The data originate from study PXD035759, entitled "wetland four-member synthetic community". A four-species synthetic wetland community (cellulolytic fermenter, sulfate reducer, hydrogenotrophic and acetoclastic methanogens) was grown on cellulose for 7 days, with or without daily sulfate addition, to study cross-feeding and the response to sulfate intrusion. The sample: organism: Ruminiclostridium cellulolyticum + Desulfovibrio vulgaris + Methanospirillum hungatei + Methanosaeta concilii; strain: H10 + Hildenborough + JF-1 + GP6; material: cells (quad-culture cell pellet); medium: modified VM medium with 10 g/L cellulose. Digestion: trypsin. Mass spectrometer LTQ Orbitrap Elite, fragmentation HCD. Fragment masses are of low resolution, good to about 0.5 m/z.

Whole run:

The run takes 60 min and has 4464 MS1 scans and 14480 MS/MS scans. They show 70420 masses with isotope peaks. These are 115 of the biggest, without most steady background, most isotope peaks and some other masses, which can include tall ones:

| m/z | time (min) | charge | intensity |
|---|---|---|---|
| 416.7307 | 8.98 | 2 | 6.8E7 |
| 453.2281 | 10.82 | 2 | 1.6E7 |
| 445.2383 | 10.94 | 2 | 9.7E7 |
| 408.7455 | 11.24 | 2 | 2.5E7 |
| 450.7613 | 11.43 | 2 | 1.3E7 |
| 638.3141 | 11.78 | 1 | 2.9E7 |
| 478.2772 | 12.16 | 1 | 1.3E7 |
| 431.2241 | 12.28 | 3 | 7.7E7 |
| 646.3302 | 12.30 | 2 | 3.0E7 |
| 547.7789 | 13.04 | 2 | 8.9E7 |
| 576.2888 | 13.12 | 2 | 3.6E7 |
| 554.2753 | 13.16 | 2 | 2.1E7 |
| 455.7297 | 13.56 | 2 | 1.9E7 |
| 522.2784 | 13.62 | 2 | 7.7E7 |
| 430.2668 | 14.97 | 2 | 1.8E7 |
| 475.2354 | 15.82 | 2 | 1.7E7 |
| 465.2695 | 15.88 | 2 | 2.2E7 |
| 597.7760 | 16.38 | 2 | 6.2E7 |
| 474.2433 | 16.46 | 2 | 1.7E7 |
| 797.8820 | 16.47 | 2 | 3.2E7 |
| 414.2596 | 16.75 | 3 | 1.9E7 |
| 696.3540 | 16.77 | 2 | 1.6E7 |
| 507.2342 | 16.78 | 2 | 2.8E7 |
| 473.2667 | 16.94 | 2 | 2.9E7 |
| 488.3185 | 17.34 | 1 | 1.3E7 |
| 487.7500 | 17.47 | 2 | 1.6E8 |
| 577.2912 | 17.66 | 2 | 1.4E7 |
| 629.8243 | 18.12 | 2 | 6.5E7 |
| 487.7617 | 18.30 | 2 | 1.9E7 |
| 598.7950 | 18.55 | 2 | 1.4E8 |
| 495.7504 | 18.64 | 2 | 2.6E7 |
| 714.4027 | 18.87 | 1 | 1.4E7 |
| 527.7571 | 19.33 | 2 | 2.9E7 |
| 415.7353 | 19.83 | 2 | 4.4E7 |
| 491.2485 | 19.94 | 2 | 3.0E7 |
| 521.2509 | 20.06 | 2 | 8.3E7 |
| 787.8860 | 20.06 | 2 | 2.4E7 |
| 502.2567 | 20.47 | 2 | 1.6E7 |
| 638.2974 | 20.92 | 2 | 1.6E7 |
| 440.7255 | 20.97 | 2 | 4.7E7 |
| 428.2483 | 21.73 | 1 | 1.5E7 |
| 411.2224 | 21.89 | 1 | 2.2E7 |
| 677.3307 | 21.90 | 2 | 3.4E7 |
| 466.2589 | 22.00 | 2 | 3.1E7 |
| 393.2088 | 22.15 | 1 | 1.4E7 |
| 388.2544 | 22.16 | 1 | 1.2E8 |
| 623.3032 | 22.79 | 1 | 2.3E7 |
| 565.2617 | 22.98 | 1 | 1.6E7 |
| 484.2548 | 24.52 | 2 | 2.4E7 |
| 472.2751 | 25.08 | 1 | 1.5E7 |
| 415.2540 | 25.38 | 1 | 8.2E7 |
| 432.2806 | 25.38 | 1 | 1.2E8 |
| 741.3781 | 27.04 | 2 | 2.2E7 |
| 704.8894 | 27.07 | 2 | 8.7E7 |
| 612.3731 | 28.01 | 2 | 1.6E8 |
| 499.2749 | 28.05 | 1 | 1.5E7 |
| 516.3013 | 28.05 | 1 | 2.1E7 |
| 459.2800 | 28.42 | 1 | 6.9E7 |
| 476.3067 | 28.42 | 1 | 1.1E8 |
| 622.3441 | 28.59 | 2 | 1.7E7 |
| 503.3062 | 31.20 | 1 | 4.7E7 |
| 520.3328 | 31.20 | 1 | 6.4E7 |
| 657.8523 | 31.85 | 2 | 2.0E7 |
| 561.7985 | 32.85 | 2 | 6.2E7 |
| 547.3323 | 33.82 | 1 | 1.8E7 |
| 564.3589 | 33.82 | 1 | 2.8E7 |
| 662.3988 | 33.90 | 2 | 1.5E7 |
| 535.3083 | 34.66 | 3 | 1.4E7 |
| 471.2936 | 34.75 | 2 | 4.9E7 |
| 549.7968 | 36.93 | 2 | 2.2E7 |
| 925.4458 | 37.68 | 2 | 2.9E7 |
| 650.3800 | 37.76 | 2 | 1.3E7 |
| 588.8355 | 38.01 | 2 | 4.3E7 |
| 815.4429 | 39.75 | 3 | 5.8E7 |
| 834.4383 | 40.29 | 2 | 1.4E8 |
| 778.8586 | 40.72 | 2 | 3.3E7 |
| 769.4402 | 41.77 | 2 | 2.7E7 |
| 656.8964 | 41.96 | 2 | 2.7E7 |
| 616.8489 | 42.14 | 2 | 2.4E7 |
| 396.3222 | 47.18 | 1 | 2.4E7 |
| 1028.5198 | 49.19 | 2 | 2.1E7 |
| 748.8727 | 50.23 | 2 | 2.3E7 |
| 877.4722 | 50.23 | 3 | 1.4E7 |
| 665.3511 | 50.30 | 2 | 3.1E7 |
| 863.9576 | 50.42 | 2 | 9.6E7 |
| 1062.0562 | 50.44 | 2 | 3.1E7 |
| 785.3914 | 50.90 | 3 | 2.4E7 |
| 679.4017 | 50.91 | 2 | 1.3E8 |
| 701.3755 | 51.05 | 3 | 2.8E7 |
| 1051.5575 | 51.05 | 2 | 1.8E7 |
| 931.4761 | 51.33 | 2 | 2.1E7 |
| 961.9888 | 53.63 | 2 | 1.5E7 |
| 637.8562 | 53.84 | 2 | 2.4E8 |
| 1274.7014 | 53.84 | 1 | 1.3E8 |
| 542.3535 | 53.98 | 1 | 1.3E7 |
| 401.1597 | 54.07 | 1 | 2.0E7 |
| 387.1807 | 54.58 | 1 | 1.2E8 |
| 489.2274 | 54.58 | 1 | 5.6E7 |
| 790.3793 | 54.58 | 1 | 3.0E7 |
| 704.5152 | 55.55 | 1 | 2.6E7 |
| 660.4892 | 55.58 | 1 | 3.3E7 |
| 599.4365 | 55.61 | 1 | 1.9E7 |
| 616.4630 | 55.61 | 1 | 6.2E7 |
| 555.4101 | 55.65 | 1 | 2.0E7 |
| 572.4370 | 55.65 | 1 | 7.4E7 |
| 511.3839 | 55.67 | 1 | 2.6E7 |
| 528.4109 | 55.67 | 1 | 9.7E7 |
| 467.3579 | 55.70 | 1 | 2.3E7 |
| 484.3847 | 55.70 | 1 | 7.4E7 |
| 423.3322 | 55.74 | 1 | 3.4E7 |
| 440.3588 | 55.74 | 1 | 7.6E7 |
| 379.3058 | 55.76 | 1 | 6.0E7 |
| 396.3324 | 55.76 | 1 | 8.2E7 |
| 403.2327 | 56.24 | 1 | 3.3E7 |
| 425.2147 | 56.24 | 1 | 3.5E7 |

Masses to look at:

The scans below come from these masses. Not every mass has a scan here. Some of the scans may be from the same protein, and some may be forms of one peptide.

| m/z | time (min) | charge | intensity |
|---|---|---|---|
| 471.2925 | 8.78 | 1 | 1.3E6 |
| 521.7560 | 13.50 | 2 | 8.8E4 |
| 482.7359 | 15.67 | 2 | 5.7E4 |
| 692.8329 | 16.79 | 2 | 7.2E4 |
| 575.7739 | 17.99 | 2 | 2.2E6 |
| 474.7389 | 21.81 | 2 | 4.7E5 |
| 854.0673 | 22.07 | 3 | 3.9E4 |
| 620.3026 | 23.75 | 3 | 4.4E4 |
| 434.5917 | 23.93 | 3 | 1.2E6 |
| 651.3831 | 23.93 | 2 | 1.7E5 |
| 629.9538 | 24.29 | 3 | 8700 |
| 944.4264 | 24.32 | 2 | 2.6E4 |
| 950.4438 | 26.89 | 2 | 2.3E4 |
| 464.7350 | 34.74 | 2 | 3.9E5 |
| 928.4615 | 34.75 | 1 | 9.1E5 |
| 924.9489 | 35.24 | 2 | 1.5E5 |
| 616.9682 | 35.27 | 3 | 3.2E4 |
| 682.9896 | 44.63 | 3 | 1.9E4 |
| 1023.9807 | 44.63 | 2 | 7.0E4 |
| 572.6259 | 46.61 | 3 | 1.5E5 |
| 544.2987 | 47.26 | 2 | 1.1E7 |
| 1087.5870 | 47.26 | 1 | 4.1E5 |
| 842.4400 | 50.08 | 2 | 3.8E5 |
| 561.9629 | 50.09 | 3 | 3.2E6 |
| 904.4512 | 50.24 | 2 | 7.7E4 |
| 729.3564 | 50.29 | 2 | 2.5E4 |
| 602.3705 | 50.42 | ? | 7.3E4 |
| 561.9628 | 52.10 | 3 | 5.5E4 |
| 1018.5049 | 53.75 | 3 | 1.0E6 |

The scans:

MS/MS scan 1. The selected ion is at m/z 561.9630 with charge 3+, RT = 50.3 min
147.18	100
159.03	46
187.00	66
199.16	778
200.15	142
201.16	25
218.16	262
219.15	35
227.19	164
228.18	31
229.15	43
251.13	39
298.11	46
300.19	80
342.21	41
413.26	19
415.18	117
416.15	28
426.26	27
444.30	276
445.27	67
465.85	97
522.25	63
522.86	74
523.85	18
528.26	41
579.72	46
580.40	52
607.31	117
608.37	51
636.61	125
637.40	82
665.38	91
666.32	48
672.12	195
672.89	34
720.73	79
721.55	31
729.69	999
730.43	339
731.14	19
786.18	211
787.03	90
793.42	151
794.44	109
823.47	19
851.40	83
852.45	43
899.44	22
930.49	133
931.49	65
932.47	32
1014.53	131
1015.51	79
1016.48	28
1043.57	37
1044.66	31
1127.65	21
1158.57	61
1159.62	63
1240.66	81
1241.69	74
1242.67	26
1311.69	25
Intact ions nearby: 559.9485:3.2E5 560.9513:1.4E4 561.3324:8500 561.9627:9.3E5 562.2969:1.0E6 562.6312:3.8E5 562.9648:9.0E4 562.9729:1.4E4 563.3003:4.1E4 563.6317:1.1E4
Annotation: 147.18 is y1 | 218.16 is y2 | 444.30 is y4 | 607.31 is y5 | 793.42 is y6 | 930.49 is y7 | 465.85 is y7^2+ | 1043.57 is y8 | 522.25 is y8^2+ | 1158.57 is y9 | 579.72 is y9^2+ | 636.61 is y10^2+ | 672.12 is y11^2+ | 729.69 is y12^2+ | 786.18 is y13^2+ | 227.19 is b2 | 342.21 is b3 | 413.26 is b4 | 1240.66 is b10 | 426.26 is y4-H2O | 199.16 is a2 | 159.03 is imm(W) | 445.27 is y4 isotope | 608.37 is y5 isotope | 931.49 is y7 isotope | 1241.69 is b10 isotope
Shortlist:
#1 LIDALDLHWYPEAK, 99%

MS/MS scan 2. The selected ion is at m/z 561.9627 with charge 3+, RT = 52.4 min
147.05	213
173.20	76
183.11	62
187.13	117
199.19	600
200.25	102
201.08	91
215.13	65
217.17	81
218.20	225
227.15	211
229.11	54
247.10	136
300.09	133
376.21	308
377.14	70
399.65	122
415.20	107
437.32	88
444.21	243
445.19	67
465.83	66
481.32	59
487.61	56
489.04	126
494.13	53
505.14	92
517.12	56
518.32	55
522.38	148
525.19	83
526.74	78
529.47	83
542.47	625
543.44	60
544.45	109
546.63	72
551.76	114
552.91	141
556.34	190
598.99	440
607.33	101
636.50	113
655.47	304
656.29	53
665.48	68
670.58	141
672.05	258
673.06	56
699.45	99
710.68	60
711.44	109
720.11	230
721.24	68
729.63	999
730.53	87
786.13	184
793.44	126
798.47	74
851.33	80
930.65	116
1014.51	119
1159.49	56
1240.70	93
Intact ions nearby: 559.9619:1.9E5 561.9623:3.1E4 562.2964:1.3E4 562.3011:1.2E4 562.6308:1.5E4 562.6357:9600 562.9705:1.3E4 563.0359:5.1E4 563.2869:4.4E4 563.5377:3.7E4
The same precursor as scan 1, but 2 min later. The peaks in common include that scan's y5, y6, y7^2+, y8^2+, y10^2+, y11^2+, y12^2+ and y13^2+.
Annotation: 147.05 is y1 | 218.20 is y2 | 444.21 is y4 | 607.33 is y5 | 793.44 is y6 | 465.83 is y7^2+ | 522.38 is y8^2+ | 636.50 is y10^2+ | 672.05 is y11^2+ | 729.63 is y12^2+ | 786.13 is y13^2+ | 227.15 is b2 | 1240.70 is b10 | 437.32 is b8-H2O^2+ | 199.19 is a2 | 556.34 is p-H2O^3+ | 445.19 is y4 isotope
Shortlist:
#1 LIDALDLHWYPEAK, 99%

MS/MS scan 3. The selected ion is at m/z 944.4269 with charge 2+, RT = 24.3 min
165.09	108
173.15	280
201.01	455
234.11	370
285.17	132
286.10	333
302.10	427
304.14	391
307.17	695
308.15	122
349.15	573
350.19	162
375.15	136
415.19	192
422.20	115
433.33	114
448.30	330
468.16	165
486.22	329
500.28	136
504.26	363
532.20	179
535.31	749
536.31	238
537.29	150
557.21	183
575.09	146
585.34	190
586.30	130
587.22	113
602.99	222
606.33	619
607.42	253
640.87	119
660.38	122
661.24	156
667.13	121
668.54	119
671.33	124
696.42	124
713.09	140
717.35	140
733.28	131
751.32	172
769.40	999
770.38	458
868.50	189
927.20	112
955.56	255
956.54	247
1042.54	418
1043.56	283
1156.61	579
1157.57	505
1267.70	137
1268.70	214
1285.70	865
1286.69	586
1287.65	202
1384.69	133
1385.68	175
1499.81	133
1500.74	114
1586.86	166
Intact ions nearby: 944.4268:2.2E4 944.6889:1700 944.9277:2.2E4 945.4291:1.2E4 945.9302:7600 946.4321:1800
Annotation: 234.11 is y2 | 349.15 is y3 | 448.30 is y4 | 535.31 is y5 | 606.33 is y6 | 769.40 is y7 | 868.50 is y8 | 955.56 is y9 | 1042.54 is y10 | 1156.61 is y11 | 1285.70 is y12 | 1384.69 is y13 | 1499.81 is y14 | 1586.86 is y15 | 201.01 is b2 | 302.10 is b3 | 504.26 is b5 | 751.32 is y7-H2O | 1267.70 is y12-H2O | 285.17 is b3-NH3 | 486.22 is b5-H2O | 585.34 is b6-H2O | 173.15 is a2 | 350.19 is y3 isotope | 536.31 is y5 isotope | 607.42 is y6 isotope | 770.38 is y7 isotope | 1043.56 is y10 isotope | 1157.57 is y11 isotope | 1286.69 is y12 isotope | 1500.74 is y14 isotope
Shortlist:
#1 AETSDVENSSVYASVDSK, 99%

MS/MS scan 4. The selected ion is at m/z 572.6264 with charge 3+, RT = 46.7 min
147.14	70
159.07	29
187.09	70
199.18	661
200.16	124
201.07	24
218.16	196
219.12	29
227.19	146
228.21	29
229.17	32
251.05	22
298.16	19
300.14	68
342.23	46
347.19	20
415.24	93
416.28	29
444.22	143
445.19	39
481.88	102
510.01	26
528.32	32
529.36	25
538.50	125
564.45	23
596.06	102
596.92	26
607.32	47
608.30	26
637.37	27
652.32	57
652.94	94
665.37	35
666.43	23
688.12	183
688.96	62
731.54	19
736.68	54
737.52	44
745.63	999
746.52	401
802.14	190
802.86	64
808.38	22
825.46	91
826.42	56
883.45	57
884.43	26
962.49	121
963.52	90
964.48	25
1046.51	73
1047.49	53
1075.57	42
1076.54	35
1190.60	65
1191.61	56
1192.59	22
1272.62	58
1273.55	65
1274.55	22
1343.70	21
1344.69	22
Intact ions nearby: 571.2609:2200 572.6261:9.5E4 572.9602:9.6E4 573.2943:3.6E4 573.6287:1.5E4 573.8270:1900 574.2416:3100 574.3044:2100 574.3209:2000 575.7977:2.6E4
Against scan 1, this peptide measures about 31.99 Da heavier. Shared peaks include that scan's b2, b3, y1, y2, y4 and y5. Shifted by that mass, divided by the ion's charge: that scan's b10 to 1272.62, y6 to 825.46, y7 to 962.49, y7^2+ to 481.88, y8 to 1075.57.
Annotation: 147.14 is y1 | 218.16 is y2 | 347.19 is y3 | 444.22 is y4 | 607.32 is y5 | 825.46 is y6 | 962.49 is y7 | 481.88 is y7^2+ | 1075.57 is y8 | 538.50 is y8^2+ | 1190.60 is y9 | 596.06 is y9^2+ | 652.32 is y10^2+ | 688.12 is y11^2+ | 745.63 is y12^2+ | 802.14 is y13^2+ | 227.19 is b2 | 342.23 is b3 | 1272.62 is b10 | 808.38 is y6-NH3 | 199.18 is a2 | 445.19 is y4 isotope | 826.42 is y6 isotope | 963.52 is y7 isotope | 1076.54 is y8 isotope | 1191.61 is y9 isotope
Shortlist:
#1 LIDALDLHW(diox)YPEAK, 90%

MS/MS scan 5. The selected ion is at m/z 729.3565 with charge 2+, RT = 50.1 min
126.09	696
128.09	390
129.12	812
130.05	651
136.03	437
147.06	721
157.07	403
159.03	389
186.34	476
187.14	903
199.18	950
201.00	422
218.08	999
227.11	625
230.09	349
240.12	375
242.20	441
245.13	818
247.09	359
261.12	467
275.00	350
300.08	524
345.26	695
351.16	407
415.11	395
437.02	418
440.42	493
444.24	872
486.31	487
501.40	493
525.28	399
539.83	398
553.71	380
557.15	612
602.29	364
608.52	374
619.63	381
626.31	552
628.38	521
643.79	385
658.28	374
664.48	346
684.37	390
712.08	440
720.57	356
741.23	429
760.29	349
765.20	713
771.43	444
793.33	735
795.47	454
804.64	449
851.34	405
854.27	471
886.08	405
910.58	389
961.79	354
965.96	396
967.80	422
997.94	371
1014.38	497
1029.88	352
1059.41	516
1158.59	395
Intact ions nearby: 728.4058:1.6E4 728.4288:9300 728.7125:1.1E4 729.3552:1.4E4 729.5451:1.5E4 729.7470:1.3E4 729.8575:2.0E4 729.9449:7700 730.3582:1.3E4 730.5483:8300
Relative to scan 2, this peptide measures about 226.17 Da lighter. Recurring here: that scan's y1, y2, y4 and y6. Moved by the same mass: scan 2's b10 to 1014.38 (b8 here).
Annotation: 147.06 is y1 | 218.08 is y2 | 444.24 is y4 | 793.33 is y6 | 1158.59 is y9 | 187.14 is b2 | 300.08 is b3 | 415.11 is b4 | 851.34 is b7 | 1014.38 is b8 | 720.57 is p-H2O^2+ | 136.03 is imm(Y)
Shortlist:
#1 DALDLHWYPEAK, 99%

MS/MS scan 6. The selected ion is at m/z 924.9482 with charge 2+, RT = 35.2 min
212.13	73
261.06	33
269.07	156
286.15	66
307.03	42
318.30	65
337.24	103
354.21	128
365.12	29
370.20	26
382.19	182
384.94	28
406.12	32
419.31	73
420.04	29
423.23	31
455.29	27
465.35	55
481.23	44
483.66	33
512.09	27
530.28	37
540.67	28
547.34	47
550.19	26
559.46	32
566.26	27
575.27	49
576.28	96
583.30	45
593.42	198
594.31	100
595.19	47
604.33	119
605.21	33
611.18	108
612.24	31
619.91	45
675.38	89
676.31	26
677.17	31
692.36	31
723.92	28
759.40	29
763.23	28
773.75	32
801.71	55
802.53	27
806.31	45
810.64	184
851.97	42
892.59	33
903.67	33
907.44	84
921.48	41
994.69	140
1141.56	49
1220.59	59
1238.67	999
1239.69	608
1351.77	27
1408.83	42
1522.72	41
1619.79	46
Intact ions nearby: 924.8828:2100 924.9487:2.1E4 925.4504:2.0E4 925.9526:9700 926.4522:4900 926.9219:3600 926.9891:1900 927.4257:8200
Annotation: 261.06 is y3 | 318.30 is y4 | 419.31 is y5 | 547.34 is y6 | 604.33 is y7 | 675.38 is y8 | 806.31 is y9 | 907.44 is y10 | 994.69 is y11 | 1141.56 is y12 | 1238.67 is y13 | 619.91 is y13^2+ | 1351.77 is y14 | 1408.83 is y15 | 1522.72 is y16 | 1619.79 is y17 | 810.64 is y17^2+ | 530.28 is y6-NH3 | 1220.59 is y13-H2O | 212.13 is b3-H2O | 423.23 is b5-H2O | 481.23 is b6-NH3 | 593.42 is b7-H2O | 583.30 is a7 | 611.18 is b7 or y13-H2O^2+ | 605.21 is y7 isotope | 676.31 is y8 isotope | 1239.69 is y13 isotope
Shortlist:
#1 GATPNGLPFSTMAGQTGGGK, 99%

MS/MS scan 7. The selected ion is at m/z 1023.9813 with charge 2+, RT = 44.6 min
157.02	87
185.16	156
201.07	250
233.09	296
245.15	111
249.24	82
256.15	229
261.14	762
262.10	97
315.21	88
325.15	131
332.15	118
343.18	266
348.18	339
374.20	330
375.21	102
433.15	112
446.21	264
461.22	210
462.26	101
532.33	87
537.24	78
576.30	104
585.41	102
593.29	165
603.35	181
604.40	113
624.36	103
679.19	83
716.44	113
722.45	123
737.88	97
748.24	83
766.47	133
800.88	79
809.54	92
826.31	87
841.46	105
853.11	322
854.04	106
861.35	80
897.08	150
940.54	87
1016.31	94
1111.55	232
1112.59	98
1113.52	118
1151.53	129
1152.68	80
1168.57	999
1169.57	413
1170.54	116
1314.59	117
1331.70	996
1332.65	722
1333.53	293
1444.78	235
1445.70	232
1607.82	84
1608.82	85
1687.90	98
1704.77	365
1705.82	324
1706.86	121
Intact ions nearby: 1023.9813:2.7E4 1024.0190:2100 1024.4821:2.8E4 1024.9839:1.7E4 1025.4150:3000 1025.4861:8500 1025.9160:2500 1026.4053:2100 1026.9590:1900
Annotation: 332.15 is y3 | 446.21 is y4 | 593.29 is y5 | 722.45 is y6 | 940.54 is y7 | 1111.55 is y9 | 1168.57 is y10 | 1331.70 is y11 | 1444.78 is y12 | 1607.82 is y13 | 1704.77 is y14 | 853.11 is y14^2+ | 256.15 is b3 | 343.18 is b4 | 603.35 is b6 | 716.44 is b7 | 201.07 is y2-NH3 | 576.30 is y5-NH3 | 1151.53 is y10-NH3 | 1314.59 is y11-NH3 | 325.15 is b4-H2O | 585.41 is b6-H2O | 861.35 is b8-H2O | 315.21 is a4 or y3-NH3 | 1112.59 is y9 isotope | 1152.68 is y10-NH3 isotope | 1169.57 is y10 isotope | 1332.65 is y11 isotope | 1445.70 is y12 isotope | 1608.82 is y13 isotope | 1705.82 is y14 isotope
Shortlist:
#1 AAISPYIYGGNW(diox)EFNNAK, 90%

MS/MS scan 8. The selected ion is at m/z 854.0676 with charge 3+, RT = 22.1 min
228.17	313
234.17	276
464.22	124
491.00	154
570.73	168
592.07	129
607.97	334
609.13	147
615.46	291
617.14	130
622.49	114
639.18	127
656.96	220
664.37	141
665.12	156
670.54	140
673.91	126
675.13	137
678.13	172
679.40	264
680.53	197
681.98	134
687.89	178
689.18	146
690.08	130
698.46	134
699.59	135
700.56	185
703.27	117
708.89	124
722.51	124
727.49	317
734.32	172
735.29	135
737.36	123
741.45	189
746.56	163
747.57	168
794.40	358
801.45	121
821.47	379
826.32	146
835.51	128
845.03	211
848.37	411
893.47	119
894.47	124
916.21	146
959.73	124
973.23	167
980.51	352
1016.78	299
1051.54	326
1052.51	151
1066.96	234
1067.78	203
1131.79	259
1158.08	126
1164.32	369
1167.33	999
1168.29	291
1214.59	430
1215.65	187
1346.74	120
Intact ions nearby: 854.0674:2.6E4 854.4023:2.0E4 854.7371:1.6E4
Annotation: 234.17 is y2 | 464.22 is y4 | 679.40 is y6 | 794.40 is y7 | 893.47 is y8 | 980.51 is y9 | 1051.54 is y10 | 1214.59 is y11 | 607.97 is y11^2+ | 801.45 is y15^2+ | 973.23 is y18^2+ | 1016.78 is y19^2+ | 1066.96 is y20^2+ | 1131.79 is y21^2+ | 1167.33 is y22^2+ | 821.47 is y23^3+ | 228.17 is b2 | 1346.74 is b13 | 673.91 is b13^2+ | 1164.32 is b22^2+ | 1158.08 is y22-H2O^2+ | 615.46 is b12-H2O^2+ | 746.56 is b14-H2O^2+ | 848.37 is p-H2O^3+ | 1052.51 is y10 isotope | 1215.65 is y11 isotope
Shortlist:
#1 VKAETSDVENSSVYASVDSKDDSK, 99%

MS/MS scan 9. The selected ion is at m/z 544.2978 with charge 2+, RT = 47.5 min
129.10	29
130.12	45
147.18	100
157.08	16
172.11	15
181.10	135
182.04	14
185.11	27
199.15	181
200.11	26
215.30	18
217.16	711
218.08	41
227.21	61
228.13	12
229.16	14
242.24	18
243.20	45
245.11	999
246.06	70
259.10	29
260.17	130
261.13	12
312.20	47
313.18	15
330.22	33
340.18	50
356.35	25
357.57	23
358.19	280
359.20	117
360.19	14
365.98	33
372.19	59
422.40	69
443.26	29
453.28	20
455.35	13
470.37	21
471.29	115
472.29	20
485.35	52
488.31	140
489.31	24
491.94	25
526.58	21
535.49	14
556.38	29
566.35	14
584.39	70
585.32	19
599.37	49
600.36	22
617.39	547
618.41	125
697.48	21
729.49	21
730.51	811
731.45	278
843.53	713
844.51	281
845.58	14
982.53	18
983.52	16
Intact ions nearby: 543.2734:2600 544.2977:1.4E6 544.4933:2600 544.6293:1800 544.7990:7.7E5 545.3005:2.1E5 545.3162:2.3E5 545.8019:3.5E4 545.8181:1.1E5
Annotation: 147.18 is y1 | 260.17 is y2 | 488.31 is y4 | 617.39 is y5 | 730.51 is y6 | 365.98 is y6^2+ | 843.53 is y7 | 422.40 is y7^2+ | 245.11 is b2 | 358.19 is b3 | 471.29 is b4 | 729.49 is b6 | 129.10 is y1-H2O | 130.12 is y1-NH3 | 243.20 is y2-NH3 | 470.37 is y4-H2O | 599.37 is y5-H2O | 227.21 is b2-H2O | 340.18 is b3-H2O | 453.28 is b4-H2O | 217.16 is a2 | 330.22 is a3 | 443.26 is a4 | 472.29 is b4 isotope | 489.31 is y4 isotope | 618.41 is y5 isotope | 731.45 is y6 isotope | 844.51 is y7 isotope
Shortlist:
#1 DELLEEVLK, 99%

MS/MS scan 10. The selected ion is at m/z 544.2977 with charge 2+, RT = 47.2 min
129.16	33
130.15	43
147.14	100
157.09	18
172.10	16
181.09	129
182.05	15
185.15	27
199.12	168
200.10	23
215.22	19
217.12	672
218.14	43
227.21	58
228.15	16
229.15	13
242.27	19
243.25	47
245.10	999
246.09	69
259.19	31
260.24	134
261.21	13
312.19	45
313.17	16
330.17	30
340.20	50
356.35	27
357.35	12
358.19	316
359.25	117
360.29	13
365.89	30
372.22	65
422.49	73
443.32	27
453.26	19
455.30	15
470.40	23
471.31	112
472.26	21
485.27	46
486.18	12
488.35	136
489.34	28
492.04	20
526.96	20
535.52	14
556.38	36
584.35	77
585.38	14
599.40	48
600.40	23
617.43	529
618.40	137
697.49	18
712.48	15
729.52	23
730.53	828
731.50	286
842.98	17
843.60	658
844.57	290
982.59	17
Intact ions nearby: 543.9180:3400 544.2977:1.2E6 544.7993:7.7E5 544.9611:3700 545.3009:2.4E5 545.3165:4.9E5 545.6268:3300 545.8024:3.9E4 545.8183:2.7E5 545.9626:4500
Same precursor as scan 9 and at about the same time. Recurring here: that scan's y1, y2, y4, y5, y6, y6^2+, y7 and y7^2+.
Annotation: 147.14 is y1 | 260.24 is y2 | 488.35 is y4 | 617.43 is y5 | 730.53 is y6 | 365.89 is y6^2+ | 843.60 is y7 | 422.49 is y7^2+ | 245.10 is b2 | 358.19 is b3 | 471.31 is b4 | 729.52 is b6 | 129.16 is y1-H2O | 130.15 is y1-NH3 | 243.25 is y2-NH3 | 470.40 is y4-H2O | 599.40 is y5-H2O | 227.21 is b2-H2O | 340.20 is b3-H2O | 217.12 is a2 | 330.17 is a3 | 443.32 is a4 | 472.26 is b4 isotope | 489.34 is y4 isotope | 618.40 is y5 isotope | 731.50 is y6 isotope | 844.57 is y7 isotope
Shortlist:
#1 DELLEEVLK, 99%

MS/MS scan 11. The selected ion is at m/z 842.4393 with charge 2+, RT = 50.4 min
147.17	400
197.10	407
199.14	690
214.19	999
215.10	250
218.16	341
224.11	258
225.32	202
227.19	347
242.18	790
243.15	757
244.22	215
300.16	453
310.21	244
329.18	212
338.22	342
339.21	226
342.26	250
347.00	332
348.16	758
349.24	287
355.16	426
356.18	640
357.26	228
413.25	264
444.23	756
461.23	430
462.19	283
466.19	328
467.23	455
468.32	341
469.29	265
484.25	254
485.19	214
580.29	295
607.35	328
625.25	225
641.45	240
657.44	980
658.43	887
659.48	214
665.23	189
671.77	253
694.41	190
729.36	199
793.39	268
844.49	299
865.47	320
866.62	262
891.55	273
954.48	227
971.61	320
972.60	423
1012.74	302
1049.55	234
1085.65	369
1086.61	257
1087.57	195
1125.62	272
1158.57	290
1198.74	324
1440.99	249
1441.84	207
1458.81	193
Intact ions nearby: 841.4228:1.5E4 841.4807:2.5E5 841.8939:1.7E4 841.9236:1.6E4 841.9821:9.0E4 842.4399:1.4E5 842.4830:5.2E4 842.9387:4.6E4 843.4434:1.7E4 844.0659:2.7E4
Same neutral mass as scan 2, in a different charge state, but 2 min earlier. Shared peaks include scan 2's y1, y2, y4, y5, y6, y7^2+, y11^2+ and y12^2+.
Annotation: 147.17 is y1 | 218.16 is y2 | 444.23 is y4 | 607.35 is y5 | 793.39 is y6 | 466.19 is y7^2+ | 1158.57 is y9 | 671.77 is y11^2+ | 729.36 is y12^2+ | 227.19 is b2 | 342.26 is b3 | 413.25 is b4 | 641.45 is b6 | 891.55 is b8 | 329.18 is y3-H2O | 199.14 is a2 | 1049.55 is a9
Shortlist:
#1 LIDALDLHWYPEAK, 99%

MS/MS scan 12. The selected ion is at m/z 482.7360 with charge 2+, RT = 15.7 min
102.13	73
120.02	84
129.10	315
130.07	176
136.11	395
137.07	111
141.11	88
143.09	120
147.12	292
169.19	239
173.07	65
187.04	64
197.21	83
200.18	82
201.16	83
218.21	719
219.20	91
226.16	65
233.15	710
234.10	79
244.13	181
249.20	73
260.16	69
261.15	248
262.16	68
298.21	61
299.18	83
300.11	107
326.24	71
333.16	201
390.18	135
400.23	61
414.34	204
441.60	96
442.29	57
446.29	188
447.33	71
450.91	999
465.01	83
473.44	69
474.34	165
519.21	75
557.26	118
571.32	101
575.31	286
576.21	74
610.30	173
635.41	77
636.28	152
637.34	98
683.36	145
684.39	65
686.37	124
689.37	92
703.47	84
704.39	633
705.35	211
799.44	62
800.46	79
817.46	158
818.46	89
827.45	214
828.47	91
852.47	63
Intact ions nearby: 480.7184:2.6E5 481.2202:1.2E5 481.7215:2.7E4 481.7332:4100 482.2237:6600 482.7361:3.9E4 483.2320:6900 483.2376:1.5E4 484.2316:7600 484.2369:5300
Annotation: 147.12 is y1 | 218.21 is y2 | 333.16 is y3 | 446.29 is y4 | 575.31 is y5 | 704.39 is y6 | 817.46 is y7 | 261.15 is b2 | 390.18 is b3 | 519.21 is b4 | 129.10 is y1-H2O | 200.18 is y2-H2O | 201.16 is y2-NH3 | 557.26 is y5-H2O | 686.37 is y6-H2O | 799.44 is y7-H2O | 400.23 is y7-H2O^2+ | 120.02 is a1 | 233.15 is a2 | 447.33 is y4 isotope | 576.21 is y5 isotope | 705.35 is y6 isotope
Shortlist:
#1 M(ox)LEELDAK, 99%

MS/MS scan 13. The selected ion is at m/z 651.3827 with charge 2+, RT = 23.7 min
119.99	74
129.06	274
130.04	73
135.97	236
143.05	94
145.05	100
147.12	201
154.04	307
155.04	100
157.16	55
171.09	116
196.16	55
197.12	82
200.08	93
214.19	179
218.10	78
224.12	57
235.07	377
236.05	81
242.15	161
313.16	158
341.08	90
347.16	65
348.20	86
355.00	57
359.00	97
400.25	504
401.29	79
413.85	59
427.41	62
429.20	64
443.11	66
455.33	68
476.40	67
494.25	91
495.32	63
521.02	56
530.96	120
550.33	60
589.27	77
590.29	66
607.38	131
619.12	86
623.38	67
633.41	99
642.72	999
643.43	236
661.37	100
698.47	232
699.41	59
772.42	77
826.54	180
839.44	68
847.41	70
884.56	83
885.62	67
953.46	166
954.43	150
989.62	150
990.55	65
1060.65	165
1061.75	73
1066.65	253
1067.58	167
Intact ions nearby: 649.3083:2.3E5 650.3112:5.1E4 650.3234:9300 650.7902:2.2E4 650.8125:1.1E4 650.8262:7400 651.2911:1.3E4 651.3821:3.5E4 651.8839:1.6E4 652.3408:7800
Annotation: 147.12 is y1 | 400.25 is y4 | 698.47 is y7 | 826.54 is y8 | 413.85 is y8^2+ | 989.62 is y9 | 1060.65 is y10 | 530.96 is y10^2+ | 242.15 is b2 | 313.16 is b3 | 476.40 is b4 | 661.37 is b6 | 129.06 is y1-H2O | 623.38 is y6-H2O | 224.12 is b2-H2O | 772.42 is b7-NH3 | 884.56 is b8-H2O | 214.19 is a2 | 633.41 is a6 | 642.72 is p-H2O^2+ | 135.97 is imm(Y) | 401.29 is y4 isotope | 699.41 is y7 isotope | 990.55 is y9 isotope | 1061.75 is y10 isotope
Shortlist:
#1 QLAYKGQIPGVK, 99%

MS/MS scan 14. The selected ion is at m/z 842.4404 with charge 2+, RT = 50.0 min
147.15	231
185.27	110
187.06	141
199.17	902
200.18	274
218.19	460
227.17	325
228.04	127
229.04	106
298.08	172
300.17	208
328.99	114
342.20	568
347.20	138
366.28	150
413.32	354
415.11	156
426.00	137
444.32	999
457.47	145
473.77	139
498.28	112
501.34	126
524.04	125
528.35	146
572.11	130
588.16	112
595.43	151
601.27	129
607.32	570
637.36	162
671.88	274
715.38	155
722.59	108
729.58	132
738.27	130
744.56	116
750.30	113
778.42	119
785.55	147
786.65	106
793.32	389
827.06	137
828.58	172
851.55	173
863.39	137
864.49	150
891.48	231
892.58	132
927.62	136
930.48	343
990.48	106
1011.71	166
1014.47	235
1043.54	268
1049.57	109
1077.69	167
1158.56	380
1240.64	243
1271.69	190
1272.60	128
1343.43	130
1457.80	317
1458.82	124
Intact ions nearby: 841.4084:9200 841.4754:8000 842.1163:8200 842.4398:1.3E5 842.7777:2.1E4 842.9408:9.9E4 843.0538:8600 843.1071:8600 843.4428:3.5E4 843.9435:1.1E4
Same neutral mass as scan 2, in a different charge state, but 2 min earlier. The peaks in common include that scan's b10, y1, y2, y4, y5, y6, y11^2+ and y12^2+.
Annotation: 147.15 is y1 | 218.19 is y2 | 347.20 is y3 | 444.32 is y4 | 607.32 is y5 | 793.32 is y6 | 930.48 is y7 | 1043.54 is y8 | 1158.56 is y9 | 1271.69 is y10 | 671.88 is y11^2+ | 1457.80 is y12 | 729.58 is y12^2+ | 227.17 is b2 | 342.20 is b3 | 413.32 is b4 | 891.48 is b8 | 1077.69 is b9 | 1240.64 is b10 | 199.17 is a2 | 498.28 is a5 | 1049.57 is a9 | 892.58 is b8 isotope | 1272.60 is y10 isotope | 1458.82 is y12 isotope
Shortlist:
#1 LIDALDLHWYPEAK, 99%

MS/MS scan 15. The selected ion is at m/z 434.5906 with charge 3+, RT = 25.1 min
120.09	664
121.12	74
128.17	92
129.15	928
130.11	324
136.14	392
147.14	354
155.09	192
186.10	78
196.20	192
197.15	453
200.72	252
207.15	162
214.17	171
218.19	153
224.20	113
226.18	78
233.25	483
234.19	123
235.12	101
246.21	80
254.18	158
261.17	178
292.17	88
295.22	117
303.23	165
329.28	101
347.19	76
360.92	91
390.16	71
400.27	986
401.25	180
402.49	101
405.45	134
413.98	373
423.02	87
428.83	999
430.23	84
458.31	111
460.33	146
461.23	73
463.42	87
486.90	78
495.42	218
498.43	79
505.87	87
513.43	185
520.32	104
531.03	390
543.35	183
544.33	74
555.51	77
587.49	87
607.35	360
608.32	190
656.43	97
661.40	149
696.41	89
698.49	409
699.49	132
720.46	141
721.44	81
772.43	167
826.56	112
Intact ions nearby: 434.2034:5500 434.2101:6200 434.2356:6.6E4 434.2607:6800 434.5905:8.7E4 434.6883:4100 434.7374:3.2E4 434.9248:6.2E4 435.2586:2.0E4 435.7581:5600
Same neutral mass as scan 13, at another charge. Recurring here: that scan's b6, y1, y4, y7, y8, y8^2+ and y10^2+.
Annotation: 147.14 is y1 | 246.21 is y2 | 303.23 is y3 | 400.27 is y4 | 200.72 is y4^2+ | 513.43 is y5 | 698.49 is y7 | 826.56 is y8 | 413.98 is y8^2+ | 531.03 is y10^2+ | 587.49 is y11^2+ | 661.40 is b6 | 129.15 is y1-H2O | 224.20 is b2-H2O | 295.22 is b3-H2O | 458.31 is b4-H2O | 214.17 is a2 | 495.42 is y9^2+ or y5-H2O | 428.83 is p-H2O^3+ | 136.14 is imm(Y) | 401.25 is y4 isotope | 699.49 is y7 isotope
Shortlist:
#1 QLAYKGQIPGVK, 99%

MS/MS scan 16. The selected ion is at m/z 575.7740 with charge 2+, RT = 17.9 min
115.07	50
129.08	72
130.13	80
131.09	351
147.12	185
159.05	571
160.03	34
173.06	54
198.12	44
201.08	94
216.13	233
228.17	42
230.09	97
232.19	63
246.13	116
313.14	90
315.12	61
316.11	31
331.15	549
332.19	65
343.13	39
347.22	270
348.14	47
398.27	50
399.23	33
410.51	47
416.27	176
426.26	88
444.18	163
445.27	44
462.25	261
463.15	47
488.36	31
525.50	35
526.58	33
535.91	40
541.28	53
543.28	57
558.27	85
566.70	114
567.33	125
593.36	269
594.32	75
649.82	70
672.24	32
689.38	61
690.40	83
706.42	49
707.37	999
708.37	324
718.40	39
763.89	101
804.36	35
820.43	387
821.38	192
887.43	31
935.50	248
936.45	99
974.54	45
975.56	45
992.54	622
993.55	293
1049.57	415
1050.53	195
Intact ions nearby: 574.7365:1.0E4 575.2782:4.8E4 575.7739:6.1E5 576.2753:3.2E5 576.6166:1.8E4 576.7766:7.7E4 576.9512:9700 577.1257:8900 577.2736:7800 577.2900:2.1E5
Annotation: 147.12 is y1 | 246.13 is y2 | 347.22 is y3 | 462.25 is y4 | 593.36 is y5 | 707.37 is y6 | 820.43 is y7 | 935.50 is y8 | 992.54 is y9 | 1049.57 is y10 | 159.05 is b2 | 216.13 is b3 | 331.15 is b4 | 444.18 is b5 | 558.27 is b6 | 804.36 is b8 | 129.08 is y1-H2O | 130.13 is y1-NH3 | 228.17 is y2-H2O | 690.40 is y6-NH3 | 974.54 is y9-H2O | 975.56 is y9-NH3 | 198.12 is b3-H2O | 313.14 is b4-H2O | 426.26 is b5-H2O | 541.28 is b6-NH3 | 672.24 is b7-NH3 | 887.43 is b9-H2O | 131.09 is a2 | 416.27 is a5 | 566.70 is p-H2O^2+ | 463.15 is y4 isotope | 594.32 is y5 isotope | 708.37 is y6 isotope | 821.38 is y7 isotope | 936.45 is y8 isotope | 993.55 is y9 isotope | 1050.53 is y10 isotope
Shortlist:
#1 TGGDINMDTVK, 99%

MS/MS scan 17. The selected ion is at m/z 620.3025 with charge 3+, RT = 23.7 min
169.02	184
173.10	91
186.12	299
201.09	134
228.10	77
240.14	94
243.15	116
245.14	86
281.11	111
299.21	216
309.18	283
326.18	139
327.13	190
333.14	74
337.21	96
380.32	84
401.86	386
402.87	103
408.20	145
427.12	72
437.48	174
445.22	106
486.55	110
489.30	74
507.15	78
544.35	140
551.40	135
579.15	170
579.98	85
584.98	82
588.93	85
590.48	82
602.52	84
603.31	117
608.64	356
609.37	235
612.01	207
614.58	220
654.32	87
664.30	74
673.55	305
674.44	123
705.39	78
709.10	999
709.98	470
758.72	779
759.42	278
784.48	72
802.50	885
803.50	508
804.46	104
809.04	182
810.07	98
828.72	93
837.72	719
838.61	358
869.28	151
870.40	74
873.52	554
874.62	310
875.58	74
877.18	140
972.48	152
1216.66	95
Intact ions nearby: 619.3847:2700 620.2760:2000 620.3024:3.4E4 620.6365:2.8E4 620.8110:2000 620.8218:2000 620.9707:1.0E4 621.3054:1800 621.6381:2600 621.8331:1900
Annotation: 333.14 is y2 | 489.30 is y3 | 705.39 is y5 | 802.50 is y6 | 401.86 is y6^2+ | 873.52 is y7 | 437.48 is y7^2+ | 972.48 is y8 | 551.40 is y9^2+ | 1216.66 is y10 | 608.64 is y10^2+ | 673.55 is y11^2+ | 709.10 is y12^2+ | 758.72 is y13^2+ | 809.04 is y14^2+ | 837.72 is y15^2+ | 186.12 is b2 | 243.15 is b3 | 784.48 is y6-H2O | 664.30 is y11-H2O^2+ | 169.02 is b2-NH3 | 326.18 is b4-H2O | 327.13 is b4-NH3 | 614.58 is p-H2O^3+ | 803.50 is y6 isotope | 874.62 is y7 isotope
Shortlist:
#1 ANGTVAEDEVAPSERWK, 99%

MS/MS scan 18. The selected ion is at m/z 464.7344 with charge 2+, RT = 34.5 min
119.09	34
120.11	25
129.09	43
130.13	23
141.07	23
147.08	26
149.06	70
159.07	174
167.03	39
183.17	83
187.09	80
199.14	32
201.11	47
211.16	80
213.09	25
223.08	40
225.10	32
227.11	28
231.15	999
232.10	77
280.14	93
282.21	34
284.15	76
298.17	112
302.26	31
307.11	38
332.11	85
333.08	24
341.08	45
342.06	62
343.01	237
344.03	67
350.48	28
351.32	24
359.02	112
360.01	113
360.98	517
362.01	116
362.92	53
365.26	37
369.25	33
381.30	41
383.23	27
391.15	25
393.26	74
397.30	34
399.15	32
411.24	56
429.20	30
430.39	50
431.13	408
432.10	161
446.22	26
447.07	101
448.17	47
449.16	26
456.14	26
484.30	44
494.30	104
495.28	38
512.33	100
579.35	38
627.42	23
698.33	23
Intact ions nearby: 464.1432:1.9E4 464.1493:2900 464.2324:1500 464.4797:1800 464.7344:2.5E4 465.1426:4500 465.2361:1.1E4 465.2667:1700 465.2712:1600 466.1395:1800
Annotation: 231.15 is y2 | 332.11 is y3 | 187.09 is b2 | 284.15 is b3 | 397.30 is b4 | 484.30 is b5 | 698.33 is b7 | 213.09 is y2-H2O | 627.42 is y6-H2O | 579.35 is b6-H2O | 159.07 is a2
Shortlist:
#1 DAPLSLTPD, 98%

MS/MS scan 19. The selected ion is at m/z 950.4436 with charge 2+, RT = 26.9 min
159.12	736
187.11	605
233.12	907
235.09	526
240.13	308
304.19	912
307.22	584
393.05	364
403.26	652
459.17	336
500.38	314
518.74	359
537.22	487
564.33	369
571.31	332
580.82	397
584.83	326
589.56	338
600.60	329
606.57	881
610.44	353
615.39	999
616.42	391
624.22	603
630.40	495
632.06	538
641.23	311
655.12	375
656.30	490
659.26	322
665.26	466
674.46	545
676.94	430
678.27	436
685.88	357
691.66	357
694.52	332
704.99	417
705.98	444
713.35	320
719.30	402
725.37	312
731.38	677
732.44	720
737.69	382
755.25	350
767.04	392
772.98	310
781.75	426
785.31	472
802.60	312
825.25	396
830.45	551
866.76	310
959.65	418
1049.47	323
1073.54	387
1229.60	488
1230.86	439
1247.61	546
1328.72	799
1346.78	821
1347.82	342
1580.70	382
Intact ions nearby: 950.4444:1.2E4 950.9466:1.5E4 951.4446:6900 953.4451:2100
Annotation: 233.12 is y2 | 731.38 is b7 | 830.45 is b8 | 1073.54 is b10 | 1247.61 is b12 | 1346.78 is b13 | 1580.70 is b15 | 713.35 is b7-H2O | 1229.60 is b12-H2O | 1347.82 is b13 isotope
Shortlist:
#1 VKAETSDVENSSVYASVD, 99%

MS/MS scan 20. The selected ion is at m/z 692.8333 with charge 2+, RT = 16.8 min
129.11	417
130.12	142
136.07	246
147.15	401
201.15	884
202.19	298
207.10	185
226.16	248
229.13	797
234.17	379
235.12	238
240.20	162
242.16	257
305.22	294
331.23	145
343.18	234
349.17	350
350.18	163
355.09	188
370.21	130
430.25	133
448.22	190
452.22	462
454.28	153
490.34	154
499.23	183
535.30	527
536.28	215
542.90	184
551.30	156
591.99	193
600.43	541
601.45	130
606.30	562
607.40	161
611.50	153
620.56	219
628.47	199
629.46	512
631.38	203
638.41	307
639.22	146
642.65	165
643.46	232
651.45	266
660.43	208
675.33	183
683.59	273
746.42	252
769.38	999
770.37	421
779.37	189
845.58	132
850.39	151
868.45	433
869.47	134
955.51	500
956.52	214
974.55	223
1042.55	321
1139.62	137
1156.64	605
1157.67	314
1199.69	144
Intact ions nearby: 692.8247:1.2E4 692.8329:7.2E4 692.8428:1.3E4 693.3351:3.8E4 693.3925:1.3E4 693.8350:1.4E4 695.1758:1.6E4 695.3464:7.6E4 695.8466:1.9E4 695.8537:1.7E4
Against scan 3, the neutral mass is about 503.19 Da lighter. The peaks in common include that scan's y4, y5, y6, y7, y8, y9, y10 and y11.
Annotation: 147.15 is y1 | 234.17 is y2 | 349.17 is y3 | 448.22 is y4 | 535.30 is y5 | 606.30 is y6 | 769.38 is y7 | 868.45 is y8 | 955.51 is y9 | 1042.55 is y10 | 1156.64 is y11 | 643.46 is y12^2+ | 229.13 is b2 | 343.18 is b3 | 430.25 is b4 | 779.37 is b7 | 850.39 is b8 | 129.11 is y1-H2O | 331.23 is y3-H2O | 499.23 is b5-H2O | 201.15 is a2 | 136.07 is imm(Y) | 536.28 is y5 isotope | 607.40 is y6 isotope | 770.37 is y7 isotope | 869.47 is y8 isotope | 956.52 is y9 isotope | 1157.67 is y11 isotope
Shortlist:
#1 VENSSVYASVDSK, 99%

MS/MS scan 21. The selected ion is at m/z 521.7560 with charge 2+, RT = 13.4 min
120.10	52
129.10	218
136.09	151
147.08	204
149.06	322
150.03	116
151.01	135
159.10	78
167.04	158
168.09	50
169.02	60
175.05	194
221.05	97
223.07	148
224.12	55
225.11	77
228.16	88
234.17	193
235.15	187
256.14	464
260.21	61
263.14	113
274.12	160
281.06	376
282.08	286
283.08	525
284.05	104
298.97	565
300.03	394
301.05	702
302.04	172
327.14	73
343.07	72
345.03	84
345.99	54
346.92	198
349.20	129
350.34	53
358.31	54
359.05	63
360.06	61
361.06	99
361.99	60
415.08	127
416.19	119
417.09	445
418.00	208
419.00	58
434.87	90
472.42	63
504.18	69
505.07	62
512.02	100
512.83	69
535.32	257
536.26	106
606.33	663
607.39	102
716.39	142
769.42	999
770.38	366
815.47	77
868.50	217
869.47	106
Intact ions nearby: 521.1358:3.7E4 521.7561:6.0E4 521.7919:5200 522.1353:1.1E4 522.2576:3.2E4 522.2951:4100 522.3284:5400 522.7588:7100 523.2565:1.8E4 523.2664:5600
Compared with scan 20, the neutral mass is about 342.15 Da lighter. Shared peaks include scan 20's y2, y3, y5, y6, y7 and y8.
Annotation: 234.17 is y2 | 349.20 is y3 | 535.32 is y5 | 606.33 is y6 | 769.42 is y7 | 868.50 is y8 | 434.87 is y8^2+ | 175.05 is b2 | 274.12 is b3 | 129.10 is y1-H2O | 256.14 is b3-H2O | 147.08 is a2 or y1 | 136.09 is imm(Y) | 536.26 is y5 isotope | 607.39 is y6 isotope | 770.38 is y7 isotope | 869.47 is y8 isotope
Shortlist:
#1 SSVYASVDSK, 99%

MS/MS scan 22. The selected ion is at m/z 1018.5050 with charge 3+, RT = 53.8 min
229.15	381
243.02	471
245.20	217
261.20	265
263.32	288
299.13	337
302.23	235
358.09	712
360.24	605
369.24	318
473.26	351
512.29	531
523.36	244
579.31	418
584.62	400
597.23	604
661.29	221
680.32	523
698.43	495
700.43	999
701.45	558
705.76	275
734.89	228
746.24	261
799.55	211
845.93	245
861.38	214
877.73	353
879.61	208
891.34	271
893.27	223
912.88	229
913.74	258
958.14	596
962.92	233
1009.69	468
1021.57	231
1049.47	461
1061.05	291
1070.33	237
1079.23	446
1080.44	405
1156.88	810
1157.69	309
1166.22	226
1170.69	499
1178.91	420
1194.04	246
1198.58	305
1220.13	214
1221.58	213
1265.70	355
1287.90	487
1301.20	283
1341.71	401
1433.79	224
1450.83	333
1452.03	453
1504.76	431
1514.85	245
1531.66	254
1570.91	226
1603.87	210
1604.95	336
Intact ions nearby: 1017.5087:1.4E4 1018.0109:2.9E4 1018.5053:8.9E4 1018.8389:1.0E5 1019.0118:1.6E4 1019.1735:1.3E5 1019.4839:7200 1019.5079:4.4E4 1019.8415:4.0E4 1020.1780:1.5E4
Annotation: 261.20 is y2 | 360.24 is y3 | 473.26 is y4 | 700.43 is y6 | 799.55 is y7 | 912.88 is y8 | 1156.88 is y10 | 1287.90 is y11 | 1450.83 is y12 | 1178.91 is y20^2+ | 597.23 is b6 | 698.43 is b7 | 1341.71 is b13 | 1504.76 is b14 | 1603.87 is b15 | 1433.79 is y12-NH3 | 1220.13 is y21-H2O^2+ | 579.31 is b6-H2O or y10^2+ | 701.45 is y6 isotope | 1157.69 is y10 isotope
Shortlist:
#1 DAPLSLTPDTTDNYVYMDELVNLLVNK, 99%

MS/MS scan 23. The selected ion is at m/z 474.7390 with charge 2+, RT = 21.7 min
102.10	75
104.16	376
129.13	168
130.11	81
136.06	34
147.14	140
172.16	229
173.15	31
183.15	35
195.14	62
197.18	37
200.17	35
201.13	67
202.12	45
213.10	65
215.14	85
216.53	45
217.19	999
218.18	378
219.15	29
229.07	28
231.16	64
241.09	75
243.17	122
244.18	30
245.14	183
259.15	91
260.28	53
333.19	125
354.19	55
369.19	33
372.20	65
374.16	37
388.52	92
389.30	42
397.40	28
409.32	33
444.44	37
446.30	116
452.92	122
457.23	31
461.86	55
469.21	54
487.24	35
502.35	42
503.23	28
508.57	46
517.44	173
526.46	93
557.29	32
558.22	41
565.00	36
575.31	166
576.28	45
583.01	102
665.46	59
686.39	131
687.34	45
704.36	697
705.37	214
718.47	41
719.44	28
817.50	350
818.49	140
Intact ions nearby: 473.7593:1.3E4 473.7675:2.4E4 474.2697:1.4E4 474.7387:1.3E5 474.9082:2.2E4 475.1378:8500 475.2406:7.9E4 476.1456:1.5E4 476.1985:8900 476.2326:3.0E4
Relative to scan 12, this peptide measures about 15.99 Da lighter. The peaks in common include that scan's y1, y2, y3, y4, y5, y6 and y7. Shifted by that mass: that scan's b2 to 245.14, b3 to 374.16.
Annotation: 147.14 is y1 | 218.18 is y2 | 333.19 is y3 | 446.30 is y4 | 575.31 is y5 | 704.36 is y6 | 817.50 is y7 | 245.14 is b2 | 374.16 is b3 | 129.13 is y1-H2O | 200.17 is y2-H2O | 201.13 is y2-NH3 | 557.29 is y5-H2O | 686.39 is y6-H2O | 217.19 is a2 | 576.28 is y5 isotope | 705.37 is y6 isotope | 818.49 is y7 isotope
Shortlist:
#1 MLEELDAK, 99%

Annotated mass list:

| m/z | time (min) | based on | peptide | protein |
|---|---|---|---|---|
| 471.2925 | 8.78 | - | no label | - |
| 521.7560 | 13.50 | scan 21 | SSVYASVDSK | cellulase (B8I5Z5) |
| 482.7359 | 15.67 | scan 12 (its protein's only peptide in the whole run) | M(ox)LEELDAK | Uncharacterized protein (B8I244) (rests on one peptide) |
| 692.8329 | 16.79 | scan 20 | VENSSVYASVDSK | cellulase (B8I5Z5) |
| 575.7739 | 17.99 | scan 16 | TGGDINMDTVK | cdhC |
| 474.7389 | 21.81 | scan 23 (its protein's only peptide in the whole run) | MLEELDAK | Uncharacterized protein (B8I244) (rests on one peptide) |
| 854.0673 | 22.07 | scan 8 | VKAETSDVENSSVYASVDSKDDSK | cellulase (B8I5Z5) |
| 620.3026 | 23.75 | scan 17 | ANGTVAEDEVAPSERWK | cellulase (B8I5Z5) |
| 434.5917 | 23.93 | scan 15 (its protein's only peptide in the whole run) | QLAYKGQIPGVK | rpsZ (rests on one peptide) |
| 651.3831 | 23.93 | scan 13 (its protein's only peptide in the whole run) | QLAYKGQIPGVK | rpsZ (rests on one peptide) |
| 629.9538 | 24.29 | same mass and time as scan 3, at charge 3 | AETSDVENSSVYASVDSK | cellulase (B8I5Z5) |
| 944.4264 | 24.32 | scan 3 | AETSDVENSSVYASVDSK | cellulase (B8I5Z5) |
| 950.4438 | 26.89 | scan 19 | VKAETSDVENSSVYASVD | cellulase (B8I5Z5) |
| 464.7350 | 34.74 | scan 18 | DAPLSLTPD | cellulase (B8I5Z5) |
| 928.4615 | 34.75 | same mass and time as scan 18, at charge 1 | DAPLSLTPD | cellulase (B8I5Z5) |
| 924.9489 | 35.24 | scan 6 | GATPNGLPFSTMAGQTGGGK | cdhC |
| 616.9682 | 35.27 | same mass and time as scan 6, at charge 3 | GATPNGLPFSTMAGQTGGGK | cdhC |
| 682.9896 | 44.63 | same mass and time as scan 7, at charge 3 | AAISPYIYGGNW(diox)EFNNAK | cellulase (B8I5Z5) |
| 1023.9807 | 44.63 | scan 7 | AAISPYIYGGNW(diox)EFNNAK | cellulase (B8I5Z5) |
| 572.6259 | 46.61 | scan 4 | LIDALDLHW(diox)YPEAK | cellulase (B8I5Z5) |
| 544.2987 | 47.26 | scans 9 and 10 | DELLEEVLK | Ccel_2240 |
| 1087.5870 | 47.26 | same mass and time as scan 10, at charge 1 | DELLEEVLK | Ccel_2240 |
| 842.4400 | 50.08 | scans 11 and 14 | LIDALDLHWYPEAK | cellulase (B8I5Z5) |
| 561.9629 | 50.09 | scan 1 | LIDALDLHWYPEAK | cellulase (B8I5Z5) |
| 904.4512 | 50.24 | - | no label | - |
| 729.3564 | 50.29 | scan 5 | DALDLHWYPEAK | cellulase (B8I5Z5) |
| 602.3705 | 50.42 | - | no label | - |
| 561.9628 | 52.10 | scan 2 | LIDALDLHWYPEAK | cellulase (B8I5Z5) |
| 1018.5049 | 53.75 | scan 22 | DAPLSLTPDTTDNYVYMDELVNLLVNK | cellulase (B8I5Z5) |

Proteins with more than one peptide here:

- Scans 1, 2, 3, 4, 5, 7, 8, 11, 14, 17, 18, 19, 20, 21 and 22: 11 peptides of cellulase (Ccel_0429, B8I5Z5). These scans cover residues 49-66, 148-164, 171-197, 305-318 and 449-472 of its 861 residues.
- Scans 6 and 16: 2 peptides of Acetyl-CoA decarbonylase/synthase complex subunit beta (cdhC, F4C0K6, Methanothrix soehngenii). These scans cover residues 304-323 and 434-444 of its 468 residues.